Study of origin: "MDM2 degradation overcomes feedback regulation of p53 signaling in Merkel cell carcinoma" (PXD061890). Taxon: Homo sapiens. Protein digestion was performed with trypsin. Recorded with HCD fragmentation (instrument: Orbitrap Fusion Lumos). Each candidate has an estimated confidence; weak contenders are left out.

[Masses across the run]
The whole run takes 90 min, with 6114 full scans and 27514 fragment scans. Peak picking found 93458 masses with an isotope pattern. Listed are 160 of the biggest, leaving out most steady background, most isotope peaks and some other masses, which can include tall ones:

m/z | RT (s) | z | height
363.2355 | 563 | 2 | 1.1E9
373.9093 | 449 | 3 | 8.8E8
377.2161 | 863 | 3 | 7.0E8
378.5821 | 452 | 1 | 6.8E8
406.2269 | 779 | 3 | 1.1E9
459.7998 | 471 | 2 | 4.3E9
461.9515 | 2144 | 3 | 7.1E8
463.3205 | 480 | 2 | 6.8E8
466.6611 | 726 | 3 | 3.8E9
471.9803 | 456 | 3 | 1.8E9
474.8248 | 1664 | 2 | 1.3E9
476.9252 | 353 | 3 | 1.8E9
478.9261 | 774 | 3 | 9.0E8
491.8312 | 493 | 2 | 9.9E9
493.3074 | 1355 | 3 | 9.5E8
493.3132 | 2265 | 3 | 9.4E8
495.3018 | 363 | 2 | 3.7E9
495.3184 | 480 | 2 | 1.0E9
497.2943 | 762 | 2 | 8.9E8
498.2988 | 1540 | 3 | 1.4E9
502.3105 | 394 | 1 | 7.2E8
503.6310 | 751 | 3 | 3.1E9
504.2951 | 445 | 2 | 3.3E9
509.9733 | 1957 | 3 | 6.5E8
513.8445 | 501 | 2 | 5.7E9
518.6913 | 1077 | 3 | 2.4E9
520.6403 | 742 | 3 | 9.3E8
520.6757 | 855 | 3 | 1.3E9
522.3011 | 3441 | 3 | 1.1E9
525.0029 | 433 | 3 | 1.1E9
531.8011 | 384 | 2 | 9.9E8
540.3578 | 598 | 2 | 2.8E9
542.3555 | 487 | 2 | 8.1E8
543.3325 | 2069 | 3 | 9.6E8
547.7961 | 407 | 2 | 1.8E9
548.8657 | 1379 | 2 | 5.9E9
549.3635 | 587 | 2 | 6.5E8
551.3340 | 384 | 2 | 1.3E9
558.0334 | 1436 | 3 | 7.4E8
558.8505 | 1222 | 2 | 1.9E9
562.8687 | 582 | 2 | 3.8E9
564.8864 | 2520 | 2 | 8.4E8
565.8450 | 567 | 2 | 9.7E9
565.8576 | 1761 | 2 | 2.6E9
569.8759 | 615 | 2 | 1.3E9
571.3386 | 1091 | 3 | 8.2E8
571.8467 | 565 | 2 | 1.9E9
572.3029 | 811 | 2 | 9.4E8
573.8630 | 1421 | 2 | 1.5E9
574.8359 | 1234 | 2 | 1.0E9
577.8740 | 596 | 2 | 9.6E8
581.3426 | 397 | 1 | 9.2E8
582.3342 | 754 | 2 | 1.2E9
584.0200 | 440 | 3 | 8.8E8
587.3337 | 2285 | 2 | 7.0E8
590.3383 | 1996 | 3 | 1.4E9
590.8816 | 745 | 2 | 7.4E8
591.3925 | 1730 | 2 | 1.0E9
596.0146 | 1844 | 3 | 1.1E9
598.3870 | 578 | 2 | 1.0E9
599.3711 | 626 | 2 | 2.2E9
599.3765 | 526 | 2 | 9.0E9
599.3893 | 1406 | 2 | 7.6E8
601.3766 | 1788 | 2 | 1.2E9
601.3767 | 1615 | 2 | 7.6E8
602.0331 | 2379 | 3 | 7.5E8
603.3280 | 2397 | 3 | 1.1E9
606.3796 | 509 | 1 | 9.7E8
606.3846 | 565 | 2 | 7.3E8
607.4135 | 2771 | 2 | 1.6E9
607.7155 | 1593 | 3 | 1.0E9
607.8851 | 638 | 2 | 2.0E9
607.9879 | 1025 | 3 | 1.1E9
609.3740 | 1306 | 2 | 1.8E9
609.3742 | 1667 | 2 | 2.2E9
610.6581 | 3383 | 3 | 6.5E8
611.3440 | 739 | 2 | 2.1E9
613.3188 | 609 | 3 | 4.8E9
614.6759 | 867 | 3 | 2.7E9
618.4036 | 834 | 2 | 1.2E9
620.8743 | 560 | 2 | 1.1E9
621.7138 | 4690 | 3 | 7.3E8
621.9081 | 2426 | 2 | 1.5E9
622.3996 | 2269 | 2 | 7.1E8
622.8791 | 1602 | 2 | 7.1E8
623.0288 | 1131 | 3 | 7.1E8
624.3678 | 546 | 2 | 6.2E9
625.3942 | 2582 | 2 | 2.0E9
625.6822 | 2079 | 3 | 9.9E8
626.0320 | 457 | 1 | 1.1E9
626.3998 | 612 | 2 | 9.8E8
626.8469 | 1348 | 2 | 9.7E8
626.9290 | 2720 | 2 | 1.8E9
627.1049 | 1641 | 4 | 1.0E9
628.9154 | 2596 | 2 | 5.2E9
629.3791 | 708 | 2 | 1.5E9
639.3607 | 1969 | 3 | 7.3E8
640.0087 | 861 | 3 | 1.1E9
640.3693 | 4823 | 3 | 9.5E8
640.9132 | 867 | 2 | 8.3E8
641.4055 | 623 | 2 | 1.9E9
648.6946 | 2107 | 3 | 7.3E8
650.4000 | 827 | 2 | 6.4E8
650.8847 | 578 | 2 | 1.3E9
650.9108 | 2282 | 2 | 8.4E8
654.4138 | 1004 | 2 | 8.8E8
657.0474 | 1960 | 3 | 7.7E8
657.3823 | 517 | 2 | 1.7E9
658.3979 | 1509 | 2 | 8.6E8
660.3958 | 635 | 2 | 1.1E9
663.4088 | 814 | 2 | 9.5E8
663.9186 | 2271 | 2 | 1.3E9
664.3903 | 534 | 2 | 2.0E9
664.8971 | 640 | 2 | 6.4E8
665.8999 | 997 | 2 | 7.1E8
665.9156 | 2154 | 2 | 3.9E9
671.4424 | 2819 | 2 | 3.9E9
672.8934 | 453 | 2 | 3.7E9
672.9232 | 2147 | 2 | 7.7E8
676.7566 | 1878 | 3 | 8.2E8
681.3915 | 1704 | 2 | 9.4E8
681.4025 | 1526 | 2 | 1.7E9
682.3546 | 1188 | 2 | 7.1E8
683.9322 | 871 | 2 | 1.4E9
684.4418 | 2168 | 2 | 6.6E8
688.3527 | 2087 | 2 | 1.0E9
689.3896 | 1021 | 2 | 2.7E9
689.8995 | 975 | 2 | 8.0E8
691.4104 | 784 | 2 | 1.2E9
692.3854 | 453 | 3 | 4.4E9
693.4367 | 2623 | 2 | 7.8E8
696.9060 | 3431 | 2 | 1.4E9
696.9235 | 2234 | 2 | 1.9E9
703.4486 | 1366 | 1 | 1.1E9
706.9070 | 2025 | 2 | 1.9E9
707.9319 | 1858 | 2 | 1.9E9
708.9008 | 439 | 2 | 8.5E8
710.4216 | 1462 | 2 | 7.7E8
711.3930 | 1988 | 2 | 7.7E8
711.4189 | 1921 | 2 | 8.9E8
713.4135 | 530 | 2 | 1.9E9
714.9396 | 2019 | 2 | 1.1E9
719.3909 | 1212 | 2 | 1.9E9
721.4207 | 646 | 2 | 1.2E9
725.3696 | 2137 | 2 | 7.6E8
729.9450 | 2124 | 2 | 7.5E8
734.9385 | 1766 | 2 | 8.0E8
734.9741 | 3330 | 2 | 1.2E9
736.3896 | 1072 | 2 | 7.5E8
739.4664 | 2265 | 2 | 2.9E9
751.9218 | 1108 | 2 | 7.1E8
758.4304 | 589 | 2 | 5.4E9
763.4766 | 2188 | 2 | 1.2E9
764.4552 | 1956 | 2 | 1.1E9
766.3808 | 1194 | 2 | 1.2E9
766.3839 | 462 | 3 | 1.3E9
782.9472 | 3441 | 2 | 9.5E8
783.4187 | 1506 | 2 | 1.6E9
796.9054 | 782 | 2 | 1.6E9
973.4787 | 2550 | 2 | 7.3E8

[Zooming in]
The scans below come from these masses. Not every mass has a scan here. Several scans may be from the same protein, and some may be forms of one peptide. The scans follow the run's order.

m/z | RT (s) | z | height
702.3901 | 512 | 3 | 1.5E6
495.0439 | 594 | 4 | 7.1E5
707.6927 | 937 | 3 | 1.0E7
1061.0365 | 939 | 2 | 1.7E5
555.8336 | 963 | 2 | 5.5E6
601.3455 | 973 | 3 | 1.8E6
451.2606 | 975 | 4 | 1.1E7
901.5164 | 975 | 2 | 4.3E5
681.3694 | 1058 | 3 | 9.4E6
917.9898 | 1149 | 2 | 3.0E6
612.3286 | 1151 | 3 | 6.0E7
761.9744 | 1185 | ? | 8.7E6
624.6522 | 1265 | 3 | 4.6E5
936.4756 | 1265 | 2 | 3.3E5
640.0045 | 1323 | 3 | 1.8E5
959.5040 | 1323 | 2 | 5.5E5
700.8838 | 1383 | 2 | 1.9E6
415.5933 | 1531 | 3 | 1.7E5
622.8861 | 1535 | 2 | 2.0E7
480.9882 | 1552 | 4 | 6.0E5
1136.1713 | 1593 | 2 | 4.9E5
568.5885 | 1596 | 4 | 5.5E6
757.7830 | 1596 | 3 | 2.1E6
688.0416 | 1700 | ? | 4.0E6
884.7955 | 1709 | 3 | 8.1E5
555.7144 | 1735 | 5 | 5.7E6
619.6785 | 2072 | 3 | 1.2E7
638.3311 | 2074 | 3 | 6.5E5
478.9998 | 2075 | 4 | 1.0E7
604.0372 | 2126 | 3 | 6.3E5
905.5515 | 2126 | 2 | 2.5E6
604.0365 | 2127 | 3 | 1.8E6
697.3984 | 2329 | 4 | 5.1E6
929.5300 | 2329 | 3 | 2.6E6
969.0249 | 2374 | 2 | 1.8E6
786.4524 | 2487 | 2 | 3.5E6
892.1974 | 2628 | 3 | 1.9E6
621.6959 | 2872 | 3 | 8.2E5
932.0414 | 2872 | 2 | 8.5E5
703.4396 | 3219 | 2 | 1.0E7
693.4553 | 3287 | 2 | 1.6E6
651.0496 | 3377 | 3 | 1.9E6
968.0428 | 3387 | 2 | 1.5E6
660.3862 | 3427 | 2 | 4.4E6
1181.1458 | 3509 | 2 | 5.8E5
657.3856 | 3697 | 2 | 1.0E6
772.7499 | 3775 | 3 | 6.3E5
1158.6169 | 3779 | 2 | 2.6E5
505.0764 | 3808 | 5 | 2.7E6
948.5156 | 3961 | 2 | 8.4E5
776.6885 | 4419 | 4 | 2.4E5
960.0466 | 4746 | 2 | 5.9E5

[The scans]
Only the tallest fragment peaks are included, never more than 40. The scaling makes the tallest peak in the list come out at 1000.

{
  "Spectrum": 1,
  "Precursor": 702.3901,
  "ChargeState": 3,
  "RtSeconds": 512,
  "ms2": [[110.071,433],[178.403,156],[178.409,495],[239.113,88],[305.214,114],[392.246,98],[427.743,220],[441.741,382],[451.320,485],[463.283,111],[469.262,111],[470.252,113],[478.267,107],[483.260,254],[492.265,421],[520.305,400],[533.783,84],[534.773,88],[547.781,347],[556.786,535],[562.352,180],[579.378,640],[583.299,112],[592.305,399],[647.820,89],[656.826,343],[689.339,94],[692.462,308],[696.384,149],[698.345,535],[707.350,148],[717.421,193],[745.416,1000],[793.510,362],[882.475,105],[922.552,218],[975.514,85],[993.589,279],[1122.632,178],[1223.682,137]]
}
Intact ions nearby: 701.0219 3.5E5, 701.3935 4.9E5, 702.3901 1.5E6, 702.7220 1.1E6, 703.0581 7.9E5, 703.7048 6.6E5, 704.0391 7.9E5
Possible peptides:
  (+304.21)-SAGPQHTEAETIQK(+304.21) - 99%
Identified fragments:
110.071: immonium H
239.113: int HT
305.214: whole tag
392.246: b1
441.741: b6 2+
451.320: y1
463.283: b2
483.260: b7-H2O 2+
492.265: b7 2+
520.305: b3
547.781: b8-H2O 2+
556.786: b8 2+
562.352: y2-NH3
579.378: y2
583.299: b9-H2O 2+
592.305: b9 2+
647.820: b10-H2O 2+
656.826: b10 2+
692.462: y3
696.384: p-H2O 3+
698.345: b11-H2O 2+
707.350: b11 2+
717.421: a5
745.416: b5
793.510: y4
882.475: b6
922.552: y5
993.589: y6
1122.632: y7
1223.682: y8

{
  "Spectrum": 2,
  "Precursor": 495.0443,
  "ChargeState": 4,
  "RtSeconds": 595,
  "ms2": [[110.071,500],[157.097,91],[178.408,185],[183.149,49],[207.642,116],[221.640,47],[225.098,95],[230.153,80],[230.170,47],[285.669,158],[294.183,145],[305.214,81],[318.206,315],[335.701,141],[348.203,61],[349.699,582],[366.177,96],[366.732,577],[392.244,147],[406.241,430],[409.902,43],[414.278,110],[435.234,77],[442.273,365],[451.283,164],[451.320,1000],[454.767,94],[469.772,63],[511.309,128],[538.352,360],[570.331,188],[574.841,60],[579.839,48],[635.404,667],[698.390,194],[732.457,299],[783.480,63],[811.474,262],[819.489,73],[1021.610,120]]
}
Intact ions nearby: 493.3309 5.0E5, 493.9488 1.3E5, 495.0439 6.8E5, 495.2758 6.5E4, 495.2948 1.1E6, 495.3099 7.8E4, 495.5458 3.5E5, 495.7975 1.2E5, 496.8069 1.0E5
Possible peptides:
  (+304.21)-HQQIPLHSPPSK(+304.21) - 99%
Identified fragments:
110.071: immonium H
221.640: b1 2+
225.098: int HS
285.669: b2 2+
305.214: whole tag
318.206: y3 2+
348.203: int PLH
349.699: b3 2+
366.732: y4 2+
406.241: b4 2+
414.278: a1
435.234: int PLHS
442.273: b1
451.320: y1
454.767: b5 2+
469.772: y6-H2O 2+
511.309: b6 2+
538.352: y2
570.331: b2
574.841: y8-H2O 2+
579.839: b7 2+
635.404: y3
698.390: b3
732.457: y4
783.480: a4
811.474: b4
819.489: y5
1021.610: b6

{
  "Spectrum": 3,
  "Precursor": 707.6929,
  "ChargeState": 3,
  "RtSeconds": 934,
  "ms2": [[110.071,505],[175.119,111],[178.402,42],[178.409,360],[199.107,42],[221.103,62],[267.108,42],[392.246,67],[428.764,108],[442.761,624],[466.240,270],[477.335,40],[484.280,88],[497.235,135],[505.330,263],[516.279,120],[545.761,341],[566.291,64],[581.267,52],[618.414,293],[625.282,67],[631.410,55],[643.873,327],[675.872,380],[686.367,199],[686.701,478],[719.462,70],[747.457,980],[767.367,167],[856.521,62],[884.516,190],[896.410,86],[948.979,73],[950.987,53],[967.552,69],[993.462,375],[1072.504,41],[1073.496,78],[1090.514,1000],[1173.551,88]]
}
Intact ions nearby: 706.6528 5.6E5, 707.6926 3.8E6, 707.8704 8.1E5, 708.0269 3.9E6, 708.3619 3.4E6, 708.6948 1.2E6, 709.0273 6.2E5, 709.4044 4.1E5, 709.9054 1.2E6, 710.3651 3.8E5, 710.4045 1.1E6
Possible peptides:
  (+304.21)-SIIEHM(+15.99)PPESVDQYR - 99%
Identified fragments:
110.071: immonium H
175.119: y1
267.108: int EH
392.246: b1
442.761: b5 2+
466.240: y3
477.335: a2
497.235: y8 2+
505.330: b2
516.279: b6 2+
545.761: y9 2+
581.267: y4
618.414: b3
625.282: int PPESVD
719.462: a4
747.457: b4
767.367: y6
856.521: a5
884.516: b5
896.410: y7
967.552: b6-CH4SO
993.462: y8
1072.504: y9-H2O
1073.496: y9-NH3
1090.514: y9
1173.551: y10-CH4SO

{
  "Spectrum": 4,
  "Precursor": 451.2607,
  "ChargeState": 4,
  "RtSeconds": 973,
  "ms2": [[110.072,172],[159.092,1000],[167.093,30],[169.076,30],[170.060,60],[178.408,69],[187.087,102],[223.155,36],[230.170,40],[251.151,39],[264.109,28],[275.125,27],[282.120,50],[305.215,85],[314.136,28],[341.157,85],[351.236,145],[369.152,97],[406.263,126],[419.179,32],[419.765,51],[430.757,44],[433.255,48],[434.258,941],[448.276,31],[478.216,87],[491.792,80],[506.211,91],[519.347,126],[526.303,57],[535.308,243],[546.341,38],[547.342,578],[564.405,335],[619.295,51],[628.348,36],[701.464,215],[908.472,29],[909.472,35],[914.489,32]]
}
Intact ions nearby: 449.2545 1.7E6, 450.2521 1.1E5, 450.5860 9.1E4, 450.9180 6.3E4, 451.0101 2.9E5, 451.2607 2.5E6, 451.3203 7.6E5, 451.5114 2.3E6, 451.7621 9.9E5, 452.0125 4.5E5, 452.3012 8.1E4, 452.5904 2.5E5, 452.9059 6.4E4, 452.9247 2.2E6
Possible peptides:
  (+304.21)-ELWSSGHHLK(+304.21) - 99%
Identified fragments:
110.072: immonium H
159.092: immonium W
223.155: int HL-CO
251.151: int HL
264.109: int SGH-H2O
275.125: int HH
282.120: int SGH
305.215: whole tag
351.236: y3 2+
369.152: int SSGH
406.263: a1
419.179: int SGHH
419.765: y4 2+
434.258: b1
448.276: y5 2+
491.792: y6 2+
519.347: a2
526.303: y7-H2O 2+
535.308: y7 2+
547.342: b2
564.405: y2
628.348: y8 2+
701.464: y3

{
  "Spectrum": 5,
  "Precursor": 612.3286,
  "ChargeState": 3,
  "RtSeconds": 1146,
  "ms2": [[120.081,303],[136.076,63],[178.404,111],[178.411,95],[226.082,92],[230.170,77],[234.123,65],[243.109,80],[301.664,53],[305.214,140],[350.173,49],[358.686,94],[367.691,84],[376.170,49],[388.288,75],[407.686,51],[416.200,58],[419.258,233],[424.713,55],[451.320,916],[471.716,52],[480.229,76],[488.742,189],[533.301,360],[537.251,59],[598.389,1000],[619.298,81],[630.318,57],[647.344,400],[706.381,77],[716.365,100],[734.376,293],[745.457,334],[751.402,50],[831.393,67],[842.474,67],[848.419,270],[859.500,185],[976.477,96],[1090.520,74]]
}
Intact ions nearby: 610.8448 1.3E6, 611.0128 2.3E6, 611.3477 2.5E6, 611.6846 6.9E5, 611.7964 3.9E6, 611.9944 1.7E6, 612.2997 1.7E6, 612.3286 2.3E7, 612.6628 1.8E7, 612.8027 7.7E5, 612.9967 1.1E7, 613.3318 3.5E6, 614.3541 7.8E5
Possible peptides:
  (+304.21)-NNNSNQNFFK(+304.21) - 99%
Identified fragments:
120.081: immonium F
243.109: int NQ
305.214: whole tag
419.258: b1
451.320: y1
533.301: b2
598.389: y2
630.318: b3-NH3
647.344: b3
706.381: a4
716.365: b4-H2O
734.376: b4
745.457: y3
831.393: b5-NH3
842.474: y4-NH3
848.419: b5
859.500: y4
976.477: b6
1090.520: b7

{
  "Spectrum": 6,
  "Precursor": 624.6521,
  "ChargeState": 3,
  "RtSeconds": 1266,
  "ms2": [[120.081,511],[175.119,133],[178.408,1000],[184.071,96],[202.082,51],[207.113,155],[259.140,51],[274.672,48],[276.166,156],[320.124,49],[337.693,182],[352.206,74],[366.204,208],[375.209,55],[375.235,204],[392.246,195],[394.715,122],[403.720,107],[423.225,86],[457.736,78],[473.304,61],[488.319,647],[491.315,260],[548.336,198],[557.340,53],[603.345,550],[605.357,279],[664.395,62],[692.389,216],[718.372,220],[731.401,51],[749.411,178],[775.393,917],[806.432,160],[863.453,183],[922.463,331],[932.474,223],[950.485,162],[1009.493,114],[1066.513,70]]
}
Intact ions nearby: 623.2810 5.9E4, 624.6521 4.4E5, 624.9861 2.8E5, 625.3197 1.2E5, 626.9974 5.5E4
Possible peptides:
  (+304.21)-SVGGSGGGSFGDN(+0.98)LVTR - 99%
Identified fragments:
120.081: immonium F
175.119: y1
184.071: int GGS-H2O
202.082: int GGS
259.140: y2-NH3
276.166: y2
320.124: int FGD
375.235: y3
392.246: b1
473.304: b2-H2O
488.319: y4
491.315: b2
548.336: b3
603.345: y5
605.357: b4
664.395: a5
692.389: b5
718.372: y6
731.401: b6-H2O
749.411: b6
775.393: y7
806.432: b7
863.453: b8
922.463: y8
932.474: b9-H2O
950.485: b9
1009.493: y9
1066.513: y10

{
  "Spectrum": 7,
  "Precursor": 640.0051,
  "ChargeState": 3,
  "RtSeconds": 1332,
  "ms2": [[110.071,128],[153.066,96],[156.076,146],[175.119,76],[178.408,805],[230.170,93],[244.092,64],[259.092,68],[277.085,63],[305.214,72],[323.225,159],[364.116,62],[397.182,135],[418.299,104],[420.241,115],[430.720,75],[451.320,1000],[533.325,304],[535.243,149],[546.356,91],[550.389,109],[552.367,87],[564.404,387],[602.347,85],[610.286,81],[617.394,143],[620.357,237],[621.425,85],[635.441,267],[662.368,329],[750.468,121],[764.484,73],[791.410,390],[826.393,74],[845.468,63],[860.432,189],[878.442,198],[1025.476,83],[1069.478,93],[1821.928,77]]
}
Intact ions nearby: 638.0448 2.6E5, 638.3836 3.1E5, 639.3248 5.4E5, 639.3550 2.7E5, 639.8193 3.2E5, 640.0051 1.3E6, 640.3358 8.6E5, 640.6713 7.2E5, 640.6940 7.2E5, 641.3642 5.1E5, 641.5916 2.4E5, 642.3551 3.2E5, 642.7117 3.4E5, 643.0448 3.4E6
Possible peptides:
  (+304.21)-DLEESM(+15.99)EEALK(+304.21) - 99%
Identified fragments:
259.092: int EE
277.085: int M(+15.99)E
305.214: whole tag
364.116: int ESM(+15.99)
420.241: b1
451.320: y1
533.325: b2
564.404: y2
635.441: y3
662.368: b3
764.484: y4
791.410: b4
860.432: b5-H2O
878.442: b5
1025.476: b6

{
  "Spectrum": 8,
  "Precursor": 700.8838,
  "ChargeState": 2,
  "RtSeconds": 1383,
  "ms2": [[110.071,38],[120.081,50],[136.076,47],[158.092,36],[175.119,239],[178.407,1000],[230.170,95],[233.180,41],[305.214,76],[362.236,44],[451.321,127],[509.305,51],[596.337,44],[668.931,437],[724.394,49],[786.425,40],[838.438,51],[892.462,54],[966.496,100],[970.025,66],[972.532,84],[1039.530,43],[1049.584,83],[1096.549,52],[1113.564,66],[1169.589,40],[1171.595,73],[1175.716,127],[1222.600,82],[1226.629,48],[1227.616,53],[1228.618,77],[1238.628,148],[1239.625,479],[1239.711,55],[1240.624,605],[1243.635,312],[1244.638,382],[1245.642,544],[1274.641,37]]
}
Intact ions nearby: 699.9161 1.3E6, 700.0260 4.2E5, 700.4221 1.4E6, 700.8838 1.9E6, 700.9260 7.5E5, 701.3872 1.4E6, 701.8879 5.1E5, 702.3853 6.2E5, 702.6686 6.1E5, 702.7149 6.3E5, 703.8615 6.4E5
Possible peptides:
  (+304.21)-GFSQGGQFLR - 99%
Identified fragments:
120.081: immonium F
158.092: y1-NH3
175.119: y1
305.214: whole tag
362.236: b1
509.305: b2
596.337: b3
724.394: b4
838.438: b6
892.462: y8
966.496: b7
1039.530: y9
1113.564: b8

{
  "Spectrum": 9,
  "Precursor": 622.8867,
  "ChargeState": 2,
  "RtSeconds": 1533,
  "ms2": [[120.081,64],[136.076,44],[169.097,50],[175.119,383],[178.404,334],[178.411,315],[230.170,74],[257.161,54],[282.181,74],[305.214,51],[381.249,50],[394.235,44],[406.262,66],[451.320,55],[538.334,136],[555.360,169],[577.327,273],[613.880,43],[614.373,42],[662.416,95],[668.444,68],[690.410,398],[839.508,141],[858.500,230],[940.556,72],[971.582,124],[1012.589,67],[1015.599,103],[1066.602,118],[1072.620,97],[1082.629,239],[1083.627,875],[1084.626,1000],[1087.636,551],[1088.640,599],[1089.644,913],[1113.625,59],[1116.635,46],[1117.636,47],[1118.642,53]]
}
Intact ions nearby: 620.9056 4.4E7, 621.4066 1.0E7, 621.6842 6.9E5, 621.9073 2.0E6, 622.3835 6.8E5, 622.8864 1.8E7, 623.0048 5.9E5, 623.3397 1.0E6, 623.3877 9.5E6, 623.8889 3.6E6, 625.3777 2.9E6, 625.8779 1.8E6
Possible peptides:
  (+304.21)-TGNIPALVR - 99%
Identified fragments:
175.119: y1
257.161: y2-NH3
282.181: int IPA
305.214: whole tag
381.249: int PALV
406.262: b1
538.334: y5-NH3
555.360: y5
577.327: b3
613.880: p-H2O 2+
614.373: p-NH3 2+
662.416: a4
668.444: y6
690.410: b4
839.508: y8
858.500: b6
971.582: b7

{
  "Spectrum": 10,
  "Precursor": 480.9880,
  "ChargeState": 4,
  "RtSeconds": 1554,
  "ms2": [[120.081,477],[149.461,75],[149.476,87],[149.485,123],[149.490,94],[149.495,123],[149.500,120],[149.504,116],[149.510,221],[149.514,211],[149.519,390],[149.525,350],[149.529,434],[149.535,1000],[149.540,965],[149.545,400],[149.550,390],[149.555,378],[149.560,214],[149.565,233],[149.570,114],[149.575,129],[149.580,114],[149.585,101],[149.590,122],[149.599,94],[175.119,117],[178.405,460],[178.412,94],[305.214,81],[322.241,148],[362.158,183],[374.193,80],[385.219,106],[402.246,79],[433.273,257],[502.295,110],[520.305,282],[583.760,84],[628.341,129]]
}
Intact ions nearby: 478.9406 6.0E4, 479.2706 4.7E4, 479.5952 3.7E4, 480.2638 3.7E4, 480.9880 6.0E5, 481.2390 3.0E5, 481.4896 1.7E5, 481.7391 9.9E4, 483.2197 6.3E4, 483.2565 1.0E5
Possible peptides: no reliable match

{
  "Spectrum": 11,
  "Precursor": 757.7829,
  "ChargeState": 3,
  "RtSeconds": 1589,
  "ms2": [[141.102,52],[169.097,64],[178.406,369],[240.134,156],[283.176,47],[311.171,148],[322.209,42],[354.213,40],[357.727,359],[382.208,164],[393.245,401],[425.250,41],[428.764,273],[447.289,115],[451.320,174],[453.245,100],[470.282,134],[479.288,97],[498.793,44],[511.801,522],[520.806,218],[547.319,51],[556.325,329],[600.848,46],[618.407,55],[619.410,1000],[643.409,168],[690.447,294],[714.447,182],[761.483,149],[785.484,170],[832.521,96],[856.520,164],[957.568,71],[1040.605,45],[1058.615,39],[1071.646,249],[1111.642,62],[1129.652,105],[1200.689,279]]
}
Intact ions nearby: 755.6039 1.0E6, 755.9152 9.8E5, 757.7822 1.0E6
Possible peptides:
  (+304.21)-AAPVAAATTAAPAAAAAPAK(+304.21) - 99%
Identified fragments:
141.102: int AP-CO
169.097: int AP
240.134: int AAP
311.171: int AAPA
382.208: int PAAAA
447.289: b2
451.320: y1
453.245: int PAAAAA
479.288: y8-NH3 2+
619.410: y3
643.409: b4
690.447: y4
714.447: b5
761.483: y5
785.484: b6
832.521: y6
856.520: b7
957.568: b8
1040.605: b9-H2O
1058.615: b9
1071.646: y9
1111.642: b10-H2O
1129.652: b10
1200.689: b11

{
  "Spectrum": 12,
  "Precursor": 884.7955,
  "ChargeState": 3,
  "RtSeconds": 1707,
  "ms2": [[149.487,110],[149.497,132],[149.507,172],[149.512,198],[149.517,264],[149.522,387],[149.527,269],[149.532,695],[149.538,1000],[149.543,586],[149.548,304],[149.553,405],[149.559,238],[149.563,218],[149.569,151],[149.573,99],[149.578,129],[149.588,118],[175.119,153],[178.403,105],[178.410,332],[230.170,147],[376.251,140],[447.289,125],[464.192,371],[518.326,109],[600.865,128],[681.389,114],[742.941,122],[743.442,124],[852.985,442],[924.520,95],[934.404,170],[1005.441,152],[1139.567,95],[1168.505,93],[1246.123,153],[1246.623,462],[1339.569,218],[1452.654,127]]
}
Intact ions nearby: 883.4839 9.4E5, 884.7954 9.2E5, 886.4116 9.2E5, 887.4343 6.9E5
Possible peptides:
  (+304.21)-AAAYSK(+304.21)LGNYAGAVQDC(+57.02)ER - 99%
Identified fragments:
175.119: y1
376.251: b1
447.289: b2
464.192: y3
518.326: b3
600.865: b6 2+
681.389: b4
742.941: b9 2+
743.442: b9 2+ iso1
934.404: y8
1005.441: y9
1168.505: y10
1339.569: y12
1452.654: y13

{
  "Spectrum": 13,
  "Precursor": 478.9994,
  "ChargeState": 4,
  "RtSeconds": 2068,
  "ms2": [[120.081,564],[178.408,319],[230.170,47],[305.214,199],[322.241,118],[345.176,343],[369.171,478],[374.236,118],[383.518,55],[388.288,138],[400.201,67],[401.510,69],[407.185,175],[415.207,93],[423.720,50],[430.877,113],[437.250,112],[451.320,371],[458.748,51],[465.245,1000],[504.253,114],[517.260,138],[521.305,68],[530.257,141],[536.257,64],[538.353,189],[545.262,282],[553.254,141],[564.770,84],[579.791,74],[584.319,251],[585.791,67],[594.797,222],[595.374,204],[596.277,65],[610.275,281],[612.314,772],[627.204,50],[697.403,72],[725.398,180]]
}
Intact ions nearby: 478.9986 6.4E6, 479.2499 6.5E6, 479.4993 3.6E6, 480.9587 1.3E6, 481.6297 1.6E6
Possible peptides:
  (+304.21)-C(+57.02)FIVGADNVGSK(+304.21) with a calcium ion in place of two protons (+37.947 Da) (unlocalised) - 90%
Identified fragments:
120.081: immonium F
305.214: whole tag
437.250: a1
451.320: y1
465.245: b1
536.257: y8-H2O 2+
538.353: y2
545.262: y8 2+
584.319: a2
585.791: y9-H2O 2+
594.797: y9 2+
595.374: y3
612.314: b2
697.403: a3
725.398: b3

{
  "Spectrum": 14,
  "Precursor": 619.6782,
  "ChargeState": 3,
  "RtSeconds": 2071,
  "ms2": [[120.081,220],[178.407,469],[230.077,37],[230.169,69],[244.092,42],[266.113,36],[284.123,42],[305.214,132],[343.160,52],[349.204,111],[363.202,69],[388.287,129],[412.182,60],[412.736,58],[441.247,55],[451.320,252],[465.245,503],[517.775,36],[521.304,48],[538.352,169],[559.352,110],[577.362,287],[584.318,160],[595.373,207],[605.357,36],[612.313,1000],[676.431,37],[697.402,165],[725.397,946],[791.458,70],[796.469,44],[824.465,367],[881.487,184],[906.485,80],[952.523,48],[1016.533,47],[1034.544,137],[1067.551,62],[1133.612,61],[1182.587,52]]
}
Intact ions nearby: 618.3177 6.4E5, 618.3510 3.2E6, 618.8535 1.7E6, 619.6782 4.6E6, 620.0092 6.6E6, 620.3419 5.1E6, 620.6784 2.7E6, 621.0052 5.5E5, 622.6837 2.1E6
Possible peptides: unidentified

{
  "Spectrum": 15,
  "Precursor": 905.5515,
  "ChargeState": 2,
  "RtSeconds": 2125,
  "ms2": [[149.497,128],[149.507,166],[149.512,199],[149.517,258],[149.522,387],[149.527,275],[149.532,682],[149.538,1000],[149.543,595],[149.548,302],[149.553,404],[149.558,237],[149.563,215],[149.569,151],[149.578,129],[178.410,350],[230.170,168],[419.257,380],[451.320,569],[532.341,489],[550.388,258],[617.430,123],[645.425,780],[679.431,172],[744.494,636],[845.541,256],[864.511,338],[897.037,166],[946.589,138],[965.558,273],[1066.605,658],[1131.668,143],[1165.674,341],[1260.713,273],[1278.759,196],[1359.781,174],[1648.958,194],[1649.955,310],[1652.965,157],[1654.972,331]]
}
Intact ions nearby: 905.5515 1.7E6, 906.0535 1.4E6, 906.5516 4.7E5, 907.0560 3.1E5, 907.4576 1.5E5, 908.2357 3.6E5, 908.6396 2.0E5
Possible peptides:
  (+304.21)-NLLVTTGQEVK(+304.21) - 99%
Identified fragments:
419.257: b1
451.320: y1
532.341: b2
550.388: y2
617.430: a3
645.425: b3
679.431: y3
744.494: b4
845.541: b5
864.511: y5
897.037: p-NH3 2+
946.589: b6
965.558: y6
1066.605: y7
1131.668: b8
1165.674: y8
1260.713: b9
1278.759: y9
1359.781: b10

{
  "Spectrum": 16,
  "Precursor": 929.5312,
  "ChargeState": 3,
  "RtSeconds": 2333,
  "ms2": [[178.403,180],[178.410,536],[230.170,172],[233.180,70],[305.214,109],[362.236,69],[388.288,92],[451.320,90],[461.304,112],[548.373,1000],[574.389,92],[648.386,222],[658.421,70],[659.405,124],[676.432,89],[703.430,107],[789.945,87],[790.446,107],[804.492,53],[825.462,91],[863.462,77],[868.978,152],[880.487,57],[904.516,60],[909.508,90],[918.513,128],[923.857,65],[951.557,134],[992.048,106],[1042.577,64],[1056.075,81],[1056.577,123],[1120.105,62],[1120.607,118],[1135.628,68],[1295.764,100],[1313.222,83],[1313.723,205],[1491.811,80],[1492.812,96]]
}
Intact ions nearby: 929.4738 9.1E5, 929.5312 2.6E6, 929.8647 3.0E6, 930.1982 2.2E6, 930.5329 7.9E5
Possible peptides:
  (+304.21)-GVLEC(+57.02)K(+304.21)PGEASVFQQPK(+304.21) - 99%
Identified fragments:
305.214: whole tag
362.236: b1
451.320: y1
461.304: b2
548.373: y2
574.389: b3
648.386: b6 2+
658.421: y3-H2O
659.405: y3-NH3
676.432: y3
703.430: b4
789.945: b9 2+
790.446: b9 2+ iso1
804.492: y4
825.462: b10 2+
863.462: b5
868.978: b11 2+
909.508: b12-H2O 2+
918.513: b12 2+
923.857: p-NH3 3+
951.557: y5
992.048: b13 2+
1042.577: y13 2+
1056.075: b14 2+
1056.577: b14 2+ iso1
1120.105: b15 2+
1120.607: b15 2+ iso1
1295.764: b6
1491.811: y11
1492.812: y11 iso1

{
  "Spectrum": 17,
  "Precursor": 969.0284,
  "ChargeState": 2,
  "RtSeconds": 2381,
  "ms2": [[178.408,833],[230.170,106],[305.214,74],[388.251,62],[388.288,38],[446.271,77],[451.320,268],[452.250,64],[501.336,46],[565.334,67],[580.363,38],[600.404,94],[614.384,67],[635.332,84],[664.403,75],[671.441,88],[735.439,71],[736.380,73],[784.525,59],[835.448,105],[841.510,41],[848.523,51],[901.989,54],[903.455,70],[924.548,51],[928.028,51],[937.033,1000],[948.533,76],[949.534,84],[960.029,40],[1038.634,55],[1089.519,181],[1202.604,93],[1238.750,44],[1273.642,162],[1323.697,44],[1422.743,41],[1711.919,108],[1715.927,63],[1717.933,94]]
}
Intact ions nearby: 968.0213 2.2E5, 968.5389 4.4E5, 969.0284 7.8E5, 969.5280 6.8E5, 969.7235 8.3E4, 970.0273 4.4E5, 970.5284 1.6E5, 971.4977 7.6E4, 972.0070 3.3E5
Possible peptides:
  (+304.21)-M(+15.99)LVALGEC(+57.02)YEK(+304.21) - 90%
Identified fragments:
305.214: whole tag
451.320: y1
452.250: b1
501.336: b2-CH4SO
565.334: b2
580.363: y2
600.404: b3-CH4SO
664.403: b3
671.441: b4-CH4SO
735.439: b4
784.525: b5-CH4SO
848.523: b5
903.455: y4
1089.519: y6
1202.604: y7
1273.642: y8

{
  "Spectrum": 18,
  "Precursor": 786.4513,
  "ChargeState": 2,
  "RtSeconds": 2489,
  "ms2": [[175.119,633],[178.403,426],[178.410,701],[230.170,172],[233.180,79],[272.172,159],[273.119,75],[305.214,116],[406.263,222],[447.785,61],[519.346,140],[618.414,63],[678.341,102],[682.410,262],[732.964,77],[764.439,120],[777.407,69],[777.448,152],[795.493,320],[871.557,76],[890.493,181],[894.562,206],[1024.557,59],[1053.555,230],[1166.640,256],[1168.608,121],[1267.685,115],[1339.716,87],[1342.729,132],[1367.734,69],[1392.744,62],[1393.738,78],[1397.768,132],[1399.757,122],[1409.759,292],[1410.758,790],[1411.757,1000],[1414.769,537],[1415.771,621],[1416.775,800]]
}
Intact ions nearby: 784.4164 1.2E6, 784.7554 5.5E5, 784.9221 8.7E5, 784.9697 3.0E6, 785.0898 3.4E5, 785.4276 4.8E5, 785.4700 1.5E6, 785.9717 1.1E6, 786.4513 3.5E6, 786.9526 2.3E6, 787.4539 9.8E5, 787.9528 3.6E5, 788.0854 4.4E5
Possible peptides:
  (+304.21)-TLYLVSTTVDR - 99%
Identified fragments:
175.119: y1
273.119: y2-NH3
305.214: whole tag
406.263: b1
519.346: b2
678.341: y6
682.410: b3
777.407: y7
777.448: p-H2O 2+
795.493: b4
890.493: y8
894.562: b5
1053.555: y9
1166.640: y10

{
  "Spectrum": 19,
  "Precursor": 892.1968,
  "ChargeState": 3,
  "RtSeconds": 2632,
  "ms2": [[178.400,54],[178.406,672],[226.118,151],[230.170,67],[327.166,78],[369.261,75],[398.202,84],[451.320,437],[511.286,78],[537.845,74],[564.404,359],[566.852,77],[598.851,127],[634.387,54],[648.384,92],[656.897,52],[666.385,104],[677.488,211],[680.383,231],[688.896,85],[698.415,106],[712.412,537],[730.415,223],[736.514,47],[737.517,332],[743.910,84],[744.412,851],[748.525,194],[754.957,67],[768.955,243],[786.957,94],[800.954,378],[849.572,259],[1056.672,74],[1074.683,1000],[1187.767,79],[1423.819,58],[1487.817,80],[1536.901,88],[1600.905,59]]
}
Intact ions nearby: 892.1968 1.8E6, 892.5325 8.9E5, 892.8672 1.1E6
Possible peptides:
  (+304.21)-K(+304.21)PM(+15.99)TNYQIPQTALLK(+304.21) - 99%
Identified fragments:
226.118: int PQ
327.166: int PQT
369.261: b1 2+
398.202: int PQTA
451.320: y1
511.286: int PQTAL
537.845: y7 2+
564.404: y2
598.851: b5 2+
677.488: y3
680.383: b6 2+
737.517: b1
744.412: b7 2+
748.525: y4
800.954: b8 2+
849.572: y5
1056.672: y7-H2O
1074.683: y7
1187.767: y8
1423.819: b7-CH4SO
1487.817: b7
1536.901: b8-CH4SO
1600.905: b8

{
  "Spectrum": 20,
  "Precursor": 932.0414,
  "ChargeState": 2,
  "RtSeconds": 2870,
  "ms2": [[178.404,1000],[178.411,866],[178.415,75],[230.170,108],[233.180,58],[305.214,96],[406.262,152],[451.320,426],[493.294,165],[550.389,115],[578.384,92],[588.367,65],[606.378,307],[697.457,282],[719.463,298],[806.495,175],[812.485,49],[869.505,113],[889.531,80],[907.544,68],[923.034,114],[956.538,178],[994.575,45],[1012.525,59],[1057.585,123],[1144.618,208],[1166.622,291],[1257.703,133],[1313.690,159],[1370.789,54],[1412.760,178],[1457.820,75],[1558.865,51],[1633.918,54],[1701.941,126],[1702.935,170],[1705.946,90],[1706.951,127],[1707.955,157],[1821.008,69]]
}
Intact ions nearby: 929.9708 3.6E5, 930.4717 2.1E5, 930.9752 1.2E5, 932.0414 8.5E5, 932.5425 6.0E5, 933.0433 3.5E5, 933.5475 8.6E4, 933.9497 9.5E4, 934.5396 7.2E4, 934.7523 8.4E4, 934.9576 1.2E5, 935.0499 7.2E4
Possible peptides:
  (+304.21)-TSILSTSGDFVK(+304.21) - 99%
Identified fragments:
305.214: whole tag
406.262: b1
451.320: y1
493.294: b2
550.389: y2
578.384: a3
588.367: b3-H2O
606.378: b3
697.457: y3
719.463: b4
806.495: b5
812.485: y4
869.505: y5
889.531: b6-H2O
907.544: b6
923.034: p-H2O 2+
956.538: y6
994.575: b7
1057.585: y7
1144.618: y8
1166.622: b9
1257.703: y9
1313.690: b10
1370.789: y10
1412.760: b11
1457.820: y11

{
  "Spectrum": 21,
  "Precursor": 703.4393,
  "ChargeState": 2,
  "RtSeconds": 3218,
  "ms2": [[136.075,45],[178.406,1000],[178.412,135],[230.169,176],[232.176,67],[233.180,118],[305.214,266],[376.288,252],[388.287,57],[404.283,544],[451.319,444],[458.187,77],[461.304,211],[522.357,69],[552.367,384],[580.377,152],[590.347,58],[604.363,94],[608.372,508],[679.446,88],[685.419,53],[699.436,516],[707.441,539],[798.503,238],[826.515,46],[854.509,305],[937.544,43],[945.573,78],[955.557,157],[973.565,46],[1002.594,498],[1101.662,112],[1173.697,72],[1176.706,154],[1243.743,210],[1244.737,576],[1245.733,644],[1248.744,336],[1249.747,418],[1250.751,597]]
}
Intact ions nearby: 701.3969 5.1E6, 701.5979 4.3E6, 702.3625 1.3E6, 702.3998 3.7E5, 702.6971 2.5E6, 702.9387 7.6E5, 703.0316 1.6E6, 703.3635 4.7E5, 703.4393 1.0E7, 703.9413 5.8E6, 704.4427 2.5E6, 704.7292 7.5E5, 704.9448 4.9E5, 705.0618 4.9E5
Possible peptides:
  (+304.21)-VGFVFTK(+304.21) - 99%
Identified fragments:
305.214: whole tag
376.288: a1
404.283: b1
451.319: y1
461.304: b2
552.367: y2
580.377: a3
608.372: b3
679.446: a4
699.436: y3
707.441: b4
798.503: y4
826.515: a5
854.509: b5
937.544: b6-H2O
945.573: y5
955.557: b6
1002.594: y6

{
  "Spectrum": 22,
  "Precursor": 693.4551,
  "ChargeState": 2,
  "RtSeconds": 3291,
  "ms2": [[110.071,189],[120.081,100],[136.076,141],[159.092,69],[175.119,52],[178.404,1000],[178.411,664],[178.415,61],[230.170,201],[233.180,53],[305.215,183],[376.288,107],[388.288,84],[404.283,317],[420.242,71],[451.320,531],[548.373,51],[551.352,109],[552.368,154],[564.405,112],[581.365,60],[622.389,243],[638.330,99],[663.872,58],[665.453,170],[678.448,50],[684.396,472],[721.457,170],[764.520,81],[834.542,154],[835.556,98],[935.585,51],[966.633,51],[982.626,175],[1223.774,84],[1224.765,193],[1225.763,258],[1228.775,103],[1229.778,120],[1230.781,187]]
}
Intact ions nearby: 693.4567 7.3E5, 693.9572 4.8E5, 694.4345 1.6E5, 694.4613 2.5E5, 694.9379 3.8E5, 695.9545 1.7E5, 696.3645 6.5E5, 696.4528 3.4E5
Possible peptides:
  (+304.21)-VFAVITK(+304.21) - 99%
Identified fragments:
120.081: immonium F
305.215: whole tag
376.288: a1
404.283: b1
451.320: y1
551.352: b2
552.368: y2
622.389: b3
665.453: y3
721.457: b4
764.520: y4
834.542: b5
835.556: y5
935.585: b6
982.626: y6

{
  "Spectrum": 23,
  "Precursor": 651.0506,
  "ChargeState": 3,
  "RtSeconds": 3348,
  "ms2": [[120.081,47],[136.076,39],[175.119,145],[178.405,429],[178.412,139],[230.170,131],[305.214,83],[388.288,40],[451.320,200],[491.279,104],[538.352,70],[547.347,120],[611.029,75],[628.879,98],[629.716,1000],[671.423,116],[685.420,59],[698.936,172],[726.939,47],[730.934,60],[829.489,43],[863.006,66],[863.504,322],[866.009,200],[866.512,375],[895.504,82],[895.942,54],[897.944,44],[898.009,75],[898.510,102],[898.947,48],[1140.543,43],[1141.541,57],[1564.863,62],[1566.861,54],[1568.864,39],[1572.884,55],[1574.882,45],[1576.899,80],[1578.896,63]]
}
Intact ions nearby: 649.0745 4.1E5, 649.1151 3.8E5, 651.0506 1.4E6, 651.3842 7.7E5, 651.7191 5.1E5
Possible peptides:
  (+304.21)-ADGIK(+304.21)YIM(+15.99)IFR - 90%
Identified fragments:
120.081: immonium F
136.076: immonium Y
175.119: y1
305.214: whole tag
491.279: b2
547.347: b5 2+
628.879: b6 2+
629.716: p-CH4SO 3+
685.420: b7 2+
698.936: y9-CH4SO 2+
730.934: y9 2+

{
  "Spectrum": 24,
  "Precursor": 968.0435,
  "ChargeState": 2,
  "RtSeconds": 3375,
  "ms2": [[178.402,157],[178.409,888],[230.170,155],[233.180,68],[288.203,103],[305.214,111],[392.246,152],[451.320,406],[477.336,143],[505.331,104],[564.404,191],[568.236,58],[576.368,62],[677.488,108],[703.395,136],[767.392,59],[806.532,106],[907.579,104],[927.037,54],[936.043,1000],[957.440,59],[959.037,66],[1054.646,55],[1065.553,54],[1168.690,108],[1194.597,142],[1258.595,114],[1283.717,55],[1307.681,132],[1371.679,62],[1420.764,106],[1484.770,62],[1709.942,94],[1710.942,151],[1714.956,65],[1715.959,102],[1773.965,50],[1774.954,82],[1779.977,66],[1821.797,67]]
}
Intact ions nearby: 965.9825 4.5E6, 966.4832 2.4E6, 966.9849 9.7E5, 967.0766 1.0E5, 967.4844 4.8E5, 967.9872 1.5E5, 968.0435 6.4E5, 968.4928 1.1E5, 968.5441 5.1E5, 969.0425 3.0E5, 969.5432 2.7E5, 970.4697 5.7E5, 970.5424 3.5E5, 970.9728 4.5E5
Possible peptides:
  (+304.21)-SIM(+15.99)DNFTEIIK(+304.21) - 99%
Identified fragments:
305.214: whole tag
392.246: b1
451.320: y1
477.336: a2
505.331: b2
564.404: y2
677.488: y3
703.395: b4-CH4SO
767.392: b4
806.532: y4
907.579: y5
936.043: p-CH4SO 2+
959.037: p-H2O 2+
1054.646: y6
1065.553: b7-CH4SO
1168.690: y7
1194.597: b8-CH4SO
1258.595: b8
1283.717: y8
1307.681: b9-CH4SO
1371.679: b9
1420.764: b10-CH4SO
1484.770: b10

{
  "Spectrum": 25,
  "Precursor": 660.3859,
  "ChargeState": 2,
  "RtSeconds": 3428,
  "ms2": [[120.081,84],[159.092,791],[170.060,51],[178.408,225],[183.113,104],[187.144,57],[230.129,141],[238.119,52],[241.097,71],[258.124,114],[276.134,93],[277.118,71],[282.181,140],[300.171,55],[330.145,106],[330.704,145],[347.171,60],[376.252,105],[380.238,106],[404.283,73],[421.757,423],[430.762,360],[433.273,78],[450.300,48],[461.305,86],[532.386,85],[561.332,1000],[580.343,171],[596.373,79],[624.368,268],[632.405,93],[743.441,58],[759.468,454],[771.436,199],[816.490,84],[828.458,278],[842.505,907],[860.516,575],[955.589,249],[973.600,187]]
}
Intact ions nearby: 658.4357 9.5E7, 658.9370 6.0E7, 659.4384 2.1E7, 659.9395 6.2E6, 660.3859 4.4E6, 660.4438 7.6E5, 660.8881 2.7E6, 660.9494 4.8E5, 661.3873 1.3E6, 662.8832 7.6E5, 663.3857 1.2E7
Possible peptides:
  (+304.21)-AGQVVTIWAA - 99%
Identified fragments:
159.092: immonium W
230.129: int WA-CO
258.124: int WA
300.171: int IW
347.171: y3
376.252: b1
433.273: b2
561.332: b3
759.468: b5
842.505: b6-H2O
860.516: b6
955.589: b7-H2O
973.600: b7

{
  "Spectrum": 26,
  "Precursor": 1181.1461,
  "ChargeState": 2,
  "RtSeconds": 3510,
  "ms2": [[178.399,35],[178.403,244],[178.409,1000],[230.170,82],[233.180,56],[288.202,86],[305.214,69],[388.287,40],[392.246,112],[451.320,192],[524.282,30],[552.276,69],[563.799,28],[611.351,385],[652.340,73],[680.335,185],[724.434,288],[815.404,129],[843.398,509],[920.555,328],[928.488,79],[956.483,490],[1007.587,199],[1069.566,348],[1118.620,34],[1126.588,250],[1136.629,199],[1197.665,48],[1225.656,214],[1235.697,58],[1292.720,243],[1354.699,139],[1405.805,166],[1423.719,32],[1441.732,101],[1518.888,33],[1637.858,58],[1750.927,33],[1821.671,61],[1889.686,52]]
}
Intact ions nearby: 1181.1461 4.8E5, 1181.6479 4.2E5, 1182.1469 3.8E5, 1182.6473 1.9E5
Possible peptides:
  (+304.21)-SC(+57.02)QYILGVESPVIC(+57.02)K(+304.21) - 99%
Identified fragments:
305.214: whole tag
392.246: b1
451.320: y1
524.282: a2
552.276: b2
611.351: y2
652.340: a3
680.335: b3
724.434: y3
815.404: a4
843.398: b4
920.555: y5
928.488: a5
956.483: b5
1007.587: y6
1069.566: b6
1118.620: y7-H2O
1126.588: b7
1136.629: y7
1197.665: a8
1225.656: b8
1235.697: y8
1292.720: y9
1354.699: b9
1405.805: y10
1423.719: b10-H2O
1441.732: b10
1518.888: y11
1637.858: b12
1750.927: b13

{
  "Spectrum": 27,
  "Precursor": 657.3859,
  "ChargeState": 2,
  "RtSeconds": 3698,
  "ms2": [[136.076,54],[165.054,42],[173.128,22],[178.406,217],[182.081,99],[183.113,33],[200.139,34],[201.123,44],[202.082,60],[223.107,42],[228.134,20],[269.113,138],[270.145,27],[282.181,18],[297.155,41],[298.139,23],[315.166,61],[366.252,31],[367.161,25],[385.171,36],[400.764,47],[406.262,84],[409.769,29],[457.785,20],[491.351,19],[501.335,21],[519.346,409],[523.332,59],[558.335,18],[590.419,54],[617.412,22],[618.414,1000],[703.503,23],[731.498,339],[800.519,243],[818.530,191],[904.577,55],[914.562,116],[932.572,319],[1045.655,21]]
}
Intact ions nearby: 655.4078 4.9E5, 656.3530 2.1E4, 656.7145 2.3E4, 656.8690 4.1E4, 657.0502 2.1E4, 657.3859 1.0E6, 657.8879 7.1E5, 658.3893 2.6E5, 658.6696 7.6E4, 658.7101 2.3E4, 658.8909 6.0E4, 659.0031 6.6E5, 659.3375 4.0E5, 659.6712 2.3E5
Possible peptides: not identified

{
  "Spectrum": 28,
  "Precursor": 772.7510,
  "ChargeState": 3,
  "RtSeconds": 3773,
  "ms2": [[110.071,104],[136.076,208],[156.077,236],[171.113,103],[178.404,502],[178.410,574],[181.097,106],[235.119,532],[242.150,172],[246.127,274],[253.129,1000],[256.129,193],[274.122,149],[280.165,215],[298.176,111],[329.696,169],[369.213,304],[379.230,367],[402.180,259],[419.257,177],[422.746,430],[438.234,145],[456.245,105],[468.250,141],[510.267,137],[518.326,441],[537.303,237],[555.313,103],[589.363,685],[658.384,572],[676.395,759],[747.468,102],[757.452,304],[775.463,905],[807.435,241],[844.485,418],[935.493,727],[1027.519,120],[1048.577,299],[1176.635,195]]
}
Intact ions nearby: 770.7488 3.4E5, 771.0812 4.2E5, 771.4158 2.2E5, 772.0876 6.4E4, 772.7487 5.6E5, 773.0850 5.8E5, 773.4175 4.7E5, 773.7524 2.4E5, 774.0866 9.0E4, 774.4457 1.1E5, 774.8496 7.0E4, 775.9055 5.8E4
Possible peptides:
  (+304.21)-NVASVC(+57.02)LQIGYPTVASVPH - 99%
Identified fragments:
110.071: immonium H
136.076: immonium Y
156.077: y1
171.113: int VA
235.119: y2-H2O
242.150: int LQ
246.127: int C(+57.02)L-CO
253.129: y2
274.122: int C(+57.02)L
280.165: int PTV-H2O
298.176: int PTV
369.213: int PTVA
402.180: int C(+57.02)LQ
419.257: b1
456.245: int PTVAS
510.267: y5
518.326: b2
555.313: int PTVASV
589.363: b3
658.384: b4-H2O
676.395: b4
747.468: a5
757.452: b5-H2O
775.463: b5
807.435: y8
935.493: b6
1027.519: y10
1048.577: b7
1176.635: b8

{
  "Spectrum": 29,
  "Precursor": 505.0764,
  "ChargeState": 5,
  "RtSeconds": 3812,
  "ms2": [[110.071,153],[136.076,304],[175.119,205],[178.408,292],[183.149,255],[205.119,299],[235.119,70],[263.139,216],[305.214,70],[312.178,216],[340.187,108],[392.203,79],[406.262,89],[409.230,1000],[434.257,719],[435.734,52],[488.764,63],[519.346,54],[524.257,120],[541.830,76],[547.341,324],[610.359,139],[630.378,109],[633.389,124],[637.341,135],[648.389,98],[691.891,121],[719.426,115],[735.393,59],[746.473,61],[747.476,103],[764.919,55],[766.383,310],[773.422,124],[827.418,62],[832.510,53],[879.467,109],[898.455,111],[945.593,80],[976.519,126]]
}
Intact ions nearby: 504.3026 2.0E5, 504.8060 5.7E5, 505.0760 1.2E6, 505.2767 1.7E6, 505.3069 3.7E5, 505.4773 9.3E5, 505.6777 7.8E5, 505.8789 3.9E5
Possible peptides:
  (+304.21)-ELTALLHHYYPIEIDPHR - 99%
Identified fragments:
110.071: immonium H
136.076: immonium Y
175.119: y1
205.119: y3 2+
235.119: int PH
305.214: whole tag
312.178: y2
340.187: int PIE
392.203: y3-NH3
406.262: a1
409.230: y3
434.257: b1
488.764: y8 2+
519.346: a2
524.257: y4
541.830: b7 2+
547.341: b2
610.359: b8 2+
630.378: b3-H2O
637.341: y5
648.389: b3
691.891: b9 2+
719.426: b4
766.383: y6
773.422: b10 2+
832.510: b5
879.467: y7
945.593: b6
976.519: y8

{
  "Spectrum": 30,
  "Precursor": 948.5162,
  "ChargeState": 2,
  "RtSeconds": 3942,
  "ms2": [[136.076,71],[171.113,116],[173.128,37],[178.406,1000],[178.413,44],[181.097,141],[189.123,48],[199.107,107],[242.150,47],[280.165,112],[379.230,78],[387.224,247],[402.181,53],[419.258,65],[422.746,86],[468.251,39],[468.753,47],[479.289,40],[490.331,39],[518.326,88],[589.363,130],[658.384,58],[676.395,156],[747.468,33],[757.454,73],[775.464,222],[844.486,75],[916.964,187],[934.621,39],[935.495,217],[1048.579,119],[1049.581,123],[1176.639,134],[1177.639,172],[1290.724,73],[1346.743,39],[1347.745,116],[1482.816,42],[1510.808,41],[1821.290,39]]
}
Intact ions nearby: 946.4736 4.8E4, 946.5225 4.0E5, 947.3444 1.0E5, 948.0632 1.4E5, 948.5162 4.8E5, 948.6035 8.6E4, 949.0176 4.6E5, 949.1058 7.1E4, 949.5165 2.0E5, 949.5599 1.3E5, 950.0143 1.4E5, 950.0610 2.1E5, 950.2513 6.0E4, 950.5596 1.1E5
Against scan 28, this peptide measures about 420.21 Da lighter. The peaks in common include scan 28's b1, b2, b3, b4, b5, b6, b7 and b8. Shifted by that mass: that scan's y8 to 387.224 (y4 here).
Possible peptides:
  (+304.21)-NVASVC(+57.02)LQIGYPTVA - 99%
Identified fragments:
136.076: immonium Y
171.113: y2-H2O
189.123: y2
387.224: y4
402.181: int C(+57.02)LQ
419.258: b1
490.331: a2
518.326: b2
589.363: b3
658.384: b4-H2O
676.395: b4
747.468: a5
757.454: b5-H2O
775.464: b5
935.495: b6
1048.579: b7
1049.581: b7 iso1
1176.639: b8
1177.639: b8 iso1
1346.743: b10

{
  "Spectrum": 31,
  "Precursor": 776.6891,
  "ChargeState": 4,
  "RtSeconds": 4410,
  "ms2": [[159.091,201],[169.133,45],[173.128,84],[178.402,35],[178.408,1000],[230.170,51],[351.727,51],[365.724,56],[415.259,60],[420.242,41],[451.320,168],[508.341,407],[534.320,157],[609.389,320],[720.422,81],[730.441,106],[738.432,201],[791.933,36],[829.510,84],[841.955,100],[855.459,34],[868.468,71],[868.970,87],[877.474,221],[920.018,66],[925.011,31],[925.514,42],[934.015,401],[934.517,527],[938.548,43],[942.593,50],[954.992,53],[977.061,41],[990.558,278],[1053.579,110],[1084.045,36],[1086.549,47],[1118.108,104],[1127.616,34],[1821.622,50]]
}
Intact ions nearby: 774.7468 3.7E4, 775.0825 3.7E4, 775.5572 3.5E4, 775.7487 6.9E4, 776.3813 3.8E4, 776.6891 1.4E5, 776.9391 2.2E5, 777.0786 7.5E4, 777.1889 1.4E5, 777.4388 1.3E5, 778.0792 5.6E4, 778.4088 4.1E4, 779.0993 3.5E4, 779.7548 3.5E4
Possible peptides:
  (+304.21)-TQPVVLGTASADHTALLWSIETGK(+304.21) - 99%
Identified fragments:
159.091: immonium W
451.320: y1
508.341: y2
534.320: b2
609.389: y3
720.422: y4-H2O
730.441: b4
738.432: y4
829.510: b5
841.955: b14 2+
868.468: b15-H2O 2+
868.970: b15-H2O 2+ iso1
877.474: b15 2+
925.011: b16-H2O 2+
925.514: b16-H2O 2+ iso1
934.015: b16 2+
934.517: b16 2+ iso1
938.548: y6
942.593: b6
990.558: b17 2+
1118.108: b19-H2O 2+

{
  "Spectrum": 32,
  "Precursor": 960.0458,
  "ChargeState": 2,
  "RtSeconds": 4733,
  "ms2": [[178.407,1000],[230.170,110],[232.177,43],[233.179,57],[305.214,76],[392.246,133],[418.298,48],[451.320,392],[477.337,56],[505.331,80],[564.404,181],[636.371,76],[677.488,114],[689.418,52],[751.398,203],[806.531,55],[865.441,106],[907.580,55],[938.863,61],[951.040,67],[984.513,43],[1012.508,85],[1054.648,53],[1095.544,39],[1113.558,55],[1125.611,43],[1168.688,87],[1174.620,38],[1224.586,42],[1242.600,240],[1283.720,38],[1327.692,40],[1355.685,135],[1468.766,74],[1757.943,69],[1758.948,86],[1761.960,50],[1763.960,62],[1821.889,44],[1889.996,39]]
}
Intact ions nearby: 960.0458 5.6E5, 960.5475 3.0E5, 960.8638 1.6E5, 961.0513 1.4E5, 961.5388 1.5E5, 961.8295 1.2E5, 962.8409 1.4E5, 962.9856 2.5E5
Relative to scan 24, the neutral mass is about 16.00 Da lighter. Shared peaks include scan 24's y1, y2, y3, y4, y5, y6, y7 and y8. Shifted by that mass: scan 24's b4 to 751.398, b8 to 1242.600, b9 to 1355.685, b10 to 1468.766.
Possible peptides:
  (+304.21)-SIMDNFTEIIK(+304.21) - 99%
Identified fragments:
305.214: whole tag
392.246: b1
451.320: y1
477.337: a2
505.331: b2
564.404: y2
636.371: b3
677.488: y3
751.398: b4
806.531: y4
865.441: b5
907.580: y5
951.040: p-H2O 2+
984.513: a6
1012.508: b6
1054.648: y6
1095.544: b7-H2O
1113.558: b7
1168.688: y7
1224.586: b8-H2O
1242.600: b8
1283.720: y8
1327.692: a9
1355.685: b9
1468.766: b10

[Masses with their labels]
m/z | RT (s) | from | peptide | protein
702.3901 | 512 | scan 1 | (+304.21)-SAGPQHTEAETIQK(+304.21) | USO1
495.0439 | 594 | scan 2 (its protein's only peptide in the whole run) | (+304.21)-HQQIPLHSPPSK(+304.21) | PHC3 (rests on one peptide)
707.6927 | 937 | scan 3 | (+304.21)-SIIEHM(+15.99)PPESVDQYR | CSE1L
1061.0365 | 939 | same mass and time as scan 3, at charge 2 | (+304.21)-SIIEHM(+15.99)PPESVDQYR | CSE1L
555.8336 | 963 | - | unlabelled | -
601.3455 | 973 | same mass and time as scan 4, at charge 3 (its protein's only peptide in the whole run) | (+304.21)-ELWSSGHHLK(+304.21) | WDR55 (rests on one peptide)
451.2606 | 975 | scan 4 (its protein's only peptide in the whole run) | (+304.21)-ELWSSGHHLK(+304.21) | WDR55 (rests on one peptide)
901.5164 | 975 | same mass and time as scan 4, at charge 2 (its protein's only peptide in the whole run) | (+304.21)-ELWSSGHHLK(+304.21) | WDR55 (rests on one peptide)
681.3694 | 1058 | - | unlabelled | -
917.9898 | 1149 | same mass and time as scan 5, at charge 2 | (+304.21)-NNNSNQNFFK(+304.21) | USO1
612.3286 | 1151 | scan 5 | (+304.21)-NNNSNQNFFK(+304.21) | USO1
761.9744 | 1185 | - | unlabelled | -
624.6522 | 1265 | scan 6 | (+304.21)-SVGGSGGGSFGDN(+0.98)LVTR | LMNA
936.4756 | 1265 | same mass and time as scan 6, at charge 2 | (+304.21)-SVGGSGGGSFGDN(+0.98)LVTR | LMNA
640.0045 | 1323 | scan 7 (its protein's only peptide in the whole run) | (+304.21)-DLEESM(+15.99)EEALK(+304.21) | ARID4A (rests on one peptide)
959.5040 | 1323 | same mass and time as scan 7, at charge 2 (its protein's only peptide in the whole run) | (+304.21)-DLEESM(+15.99)EEALK(+304.21) | ARID4A (rests on one peptide)
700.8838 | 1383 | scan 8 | (+304.21)-GFSQGGQFLR | PPT1
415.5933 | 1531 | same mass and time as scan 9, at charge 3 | (+304.21)-TGNIPALVR | CSE1L
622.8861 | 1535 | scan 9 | (+304.21)-TGNIPALVR | CSE1L
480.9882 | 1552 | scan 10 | unlabelled | -
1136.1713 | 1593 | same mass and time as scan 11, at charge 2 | (+304.21)-AAPVAAATTAAPAAAAAPAK(+304.21) | RPLP0
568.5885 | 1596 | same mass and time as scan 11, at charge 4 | (+304.21)-AAPVAAATTAAPAAAAAPAK(+304.21) | RPLP0
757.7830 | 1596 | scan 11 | (+304.21)-AAPVAAATTAAPAAAAAPAK(+304.21) | RPLP0
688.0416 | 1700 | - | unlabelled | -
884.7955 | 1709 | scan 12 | (+304.21)-AAAYSK(+304.21)LGNYAGAVQDC(+57.02)ER | SGTA
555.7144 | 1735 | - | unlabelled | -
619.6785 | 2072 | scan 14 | unlabelled | -
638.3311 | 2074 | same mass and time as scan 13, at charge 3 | (+304.21)-C(+57.02)FIVGADNVGSK(+304.21) and a calcium ion in place of two protons (+37.947 Da), position not fixed by the fragments | RPLP0 (or a close relative)
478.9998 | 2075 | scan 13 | (+304.21)-C(+57.02)FIVGADNVGSK(+304.21) + a calcium ion in place of two protons (+37.947 Da) (site open) | RPLP0 (or a close relative)
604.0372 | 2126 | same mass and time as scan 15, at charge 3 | (+304.21)-NLLVTTGQEVK(+304.21) | CSE1L
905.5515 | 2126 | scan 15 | (+304.21)-NLLVTTGQEVK(+304.21) | CSE1L
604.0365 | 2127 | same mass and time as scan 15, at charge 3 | (+304.21)-NLLVTTGQEVK(+304.21) | CSE1L
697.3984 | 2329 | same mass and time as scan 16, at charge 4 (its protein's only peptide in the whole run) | (+304.21)-GVLEC(+57.02)K(+304.21)PGEASVFQQPK(+304.21) | EXOC2 (rests on one peptide)
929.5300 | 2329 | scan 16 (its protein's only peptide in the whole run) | (+304.21)-GVLEC(+57.02)K(+304.21)PGEASVFQQPK(+304.21) | EXOC2 (rests on one peptide)
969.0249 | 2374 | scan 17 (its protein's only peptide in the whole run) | (+304.21)-M(+15.99)LVALGEC(+57.02)YEK(+304.21) | CDC23 (rests on one peptide)
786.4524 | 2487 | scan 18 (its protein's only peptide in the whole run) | (+304.21)-TLYLVSTTVDR | MROH1 (rests on one peptide)
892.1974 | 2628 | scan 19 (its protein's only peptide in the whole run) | (+304.21)-K(+304.21)PM(+15.99)TNYQIPQTALLK(+304.21) | VPS52 (rests on one peptide)
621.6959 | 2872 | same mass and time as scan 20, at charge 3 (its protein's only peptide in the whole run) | (+304.21)-TSILSTSGDFVK(+304.21) | BARD1 (rests on one peptide)
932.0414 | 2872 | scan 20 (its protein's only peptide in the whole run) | (+304.21)-TSILSTSGDFVK(+304.21) | BARD1 (rests on one peptide)
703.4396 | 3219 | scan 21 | (+304.21)-VGFVFTK(+304.21) | RPLP0 (or a close relative)
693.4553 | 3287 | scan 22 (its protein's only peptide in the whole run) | (+304.21)-VFAVITK(+304.21) | FBXO9 (rests on one peptide)
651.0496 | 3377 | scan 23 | (+304.21)-ADGIK(+304.21)YIM(+15.99)IFR | CSE1L
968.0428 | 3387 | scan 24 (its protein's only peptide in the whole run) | (+304.21)-SIM(+15.99)DNFTEIIK(+304.21) | MED22 (rests on one peptide)
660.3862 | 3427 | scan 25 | (+304.21)-AGQVVTIWAA | LMNA
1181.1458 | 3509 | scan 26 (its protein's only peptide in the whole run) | (+304.21)-SC(+57.02)QYILGVESPVIC(+57.02)K(+304.21) | ERLEC1 (rests on one peptide)
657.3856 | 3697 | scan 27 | unlabelled | -
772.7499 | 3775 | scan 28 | (+304.21)-NVASVC(+57.02)LQIGYPTVASVPH | RPLP0
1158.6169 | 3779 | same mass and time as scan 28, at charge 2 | (+304.21)-NVASVC(+57.02)LQIGYPTVASVPH | RPLP0
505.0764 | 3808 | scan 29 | (+304.21)-ELTALLHHYYPIEIDPHR | NT5C3B
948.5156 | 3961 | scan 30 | (+304.21)-NVASVC(+57.02)LQIGYPTVA | RPLP0
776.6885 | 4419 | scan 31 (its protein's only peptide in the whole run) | (+304.21)-TQPVVLGTASADHTALLWSIETGK(+304.21) | WDR37 (rests on one peptide)
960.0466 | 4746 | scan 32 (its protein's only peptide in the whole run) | (+304.21)-SIMDNFTEIIK(+304.21) | MED22 (rests on one peptide)

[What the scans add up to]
- Scans 1 and 5: 2 peptides of General vesicular transport factor p115 (USO1, O60763). These scans cover residues 12-25 and 242-251 of its 962 residues.
- Scans 3, 9, 15 and 23: 4 peptides of Exportin-2 (CSE1L, P55060). These scans cover residues 299-309, 482-492, 698-706 and 753-767 of its 971 residues.
- Scans 6 and 25: 2 peptides of Prelamin-A/C (LMNA, P02545). These scans cover residues 491-500 and 628-644 of its 664 residues.
- Scans 11, 13, 21, 28 and 30: 5 peptides of Large ribosomal subunit protein uL10 (RPLP0, P05388). These scans cover residues 27-38, 86-92, 221-239 and 278-297 of its 317 residues. 2 of the peptides could also come from a close relative.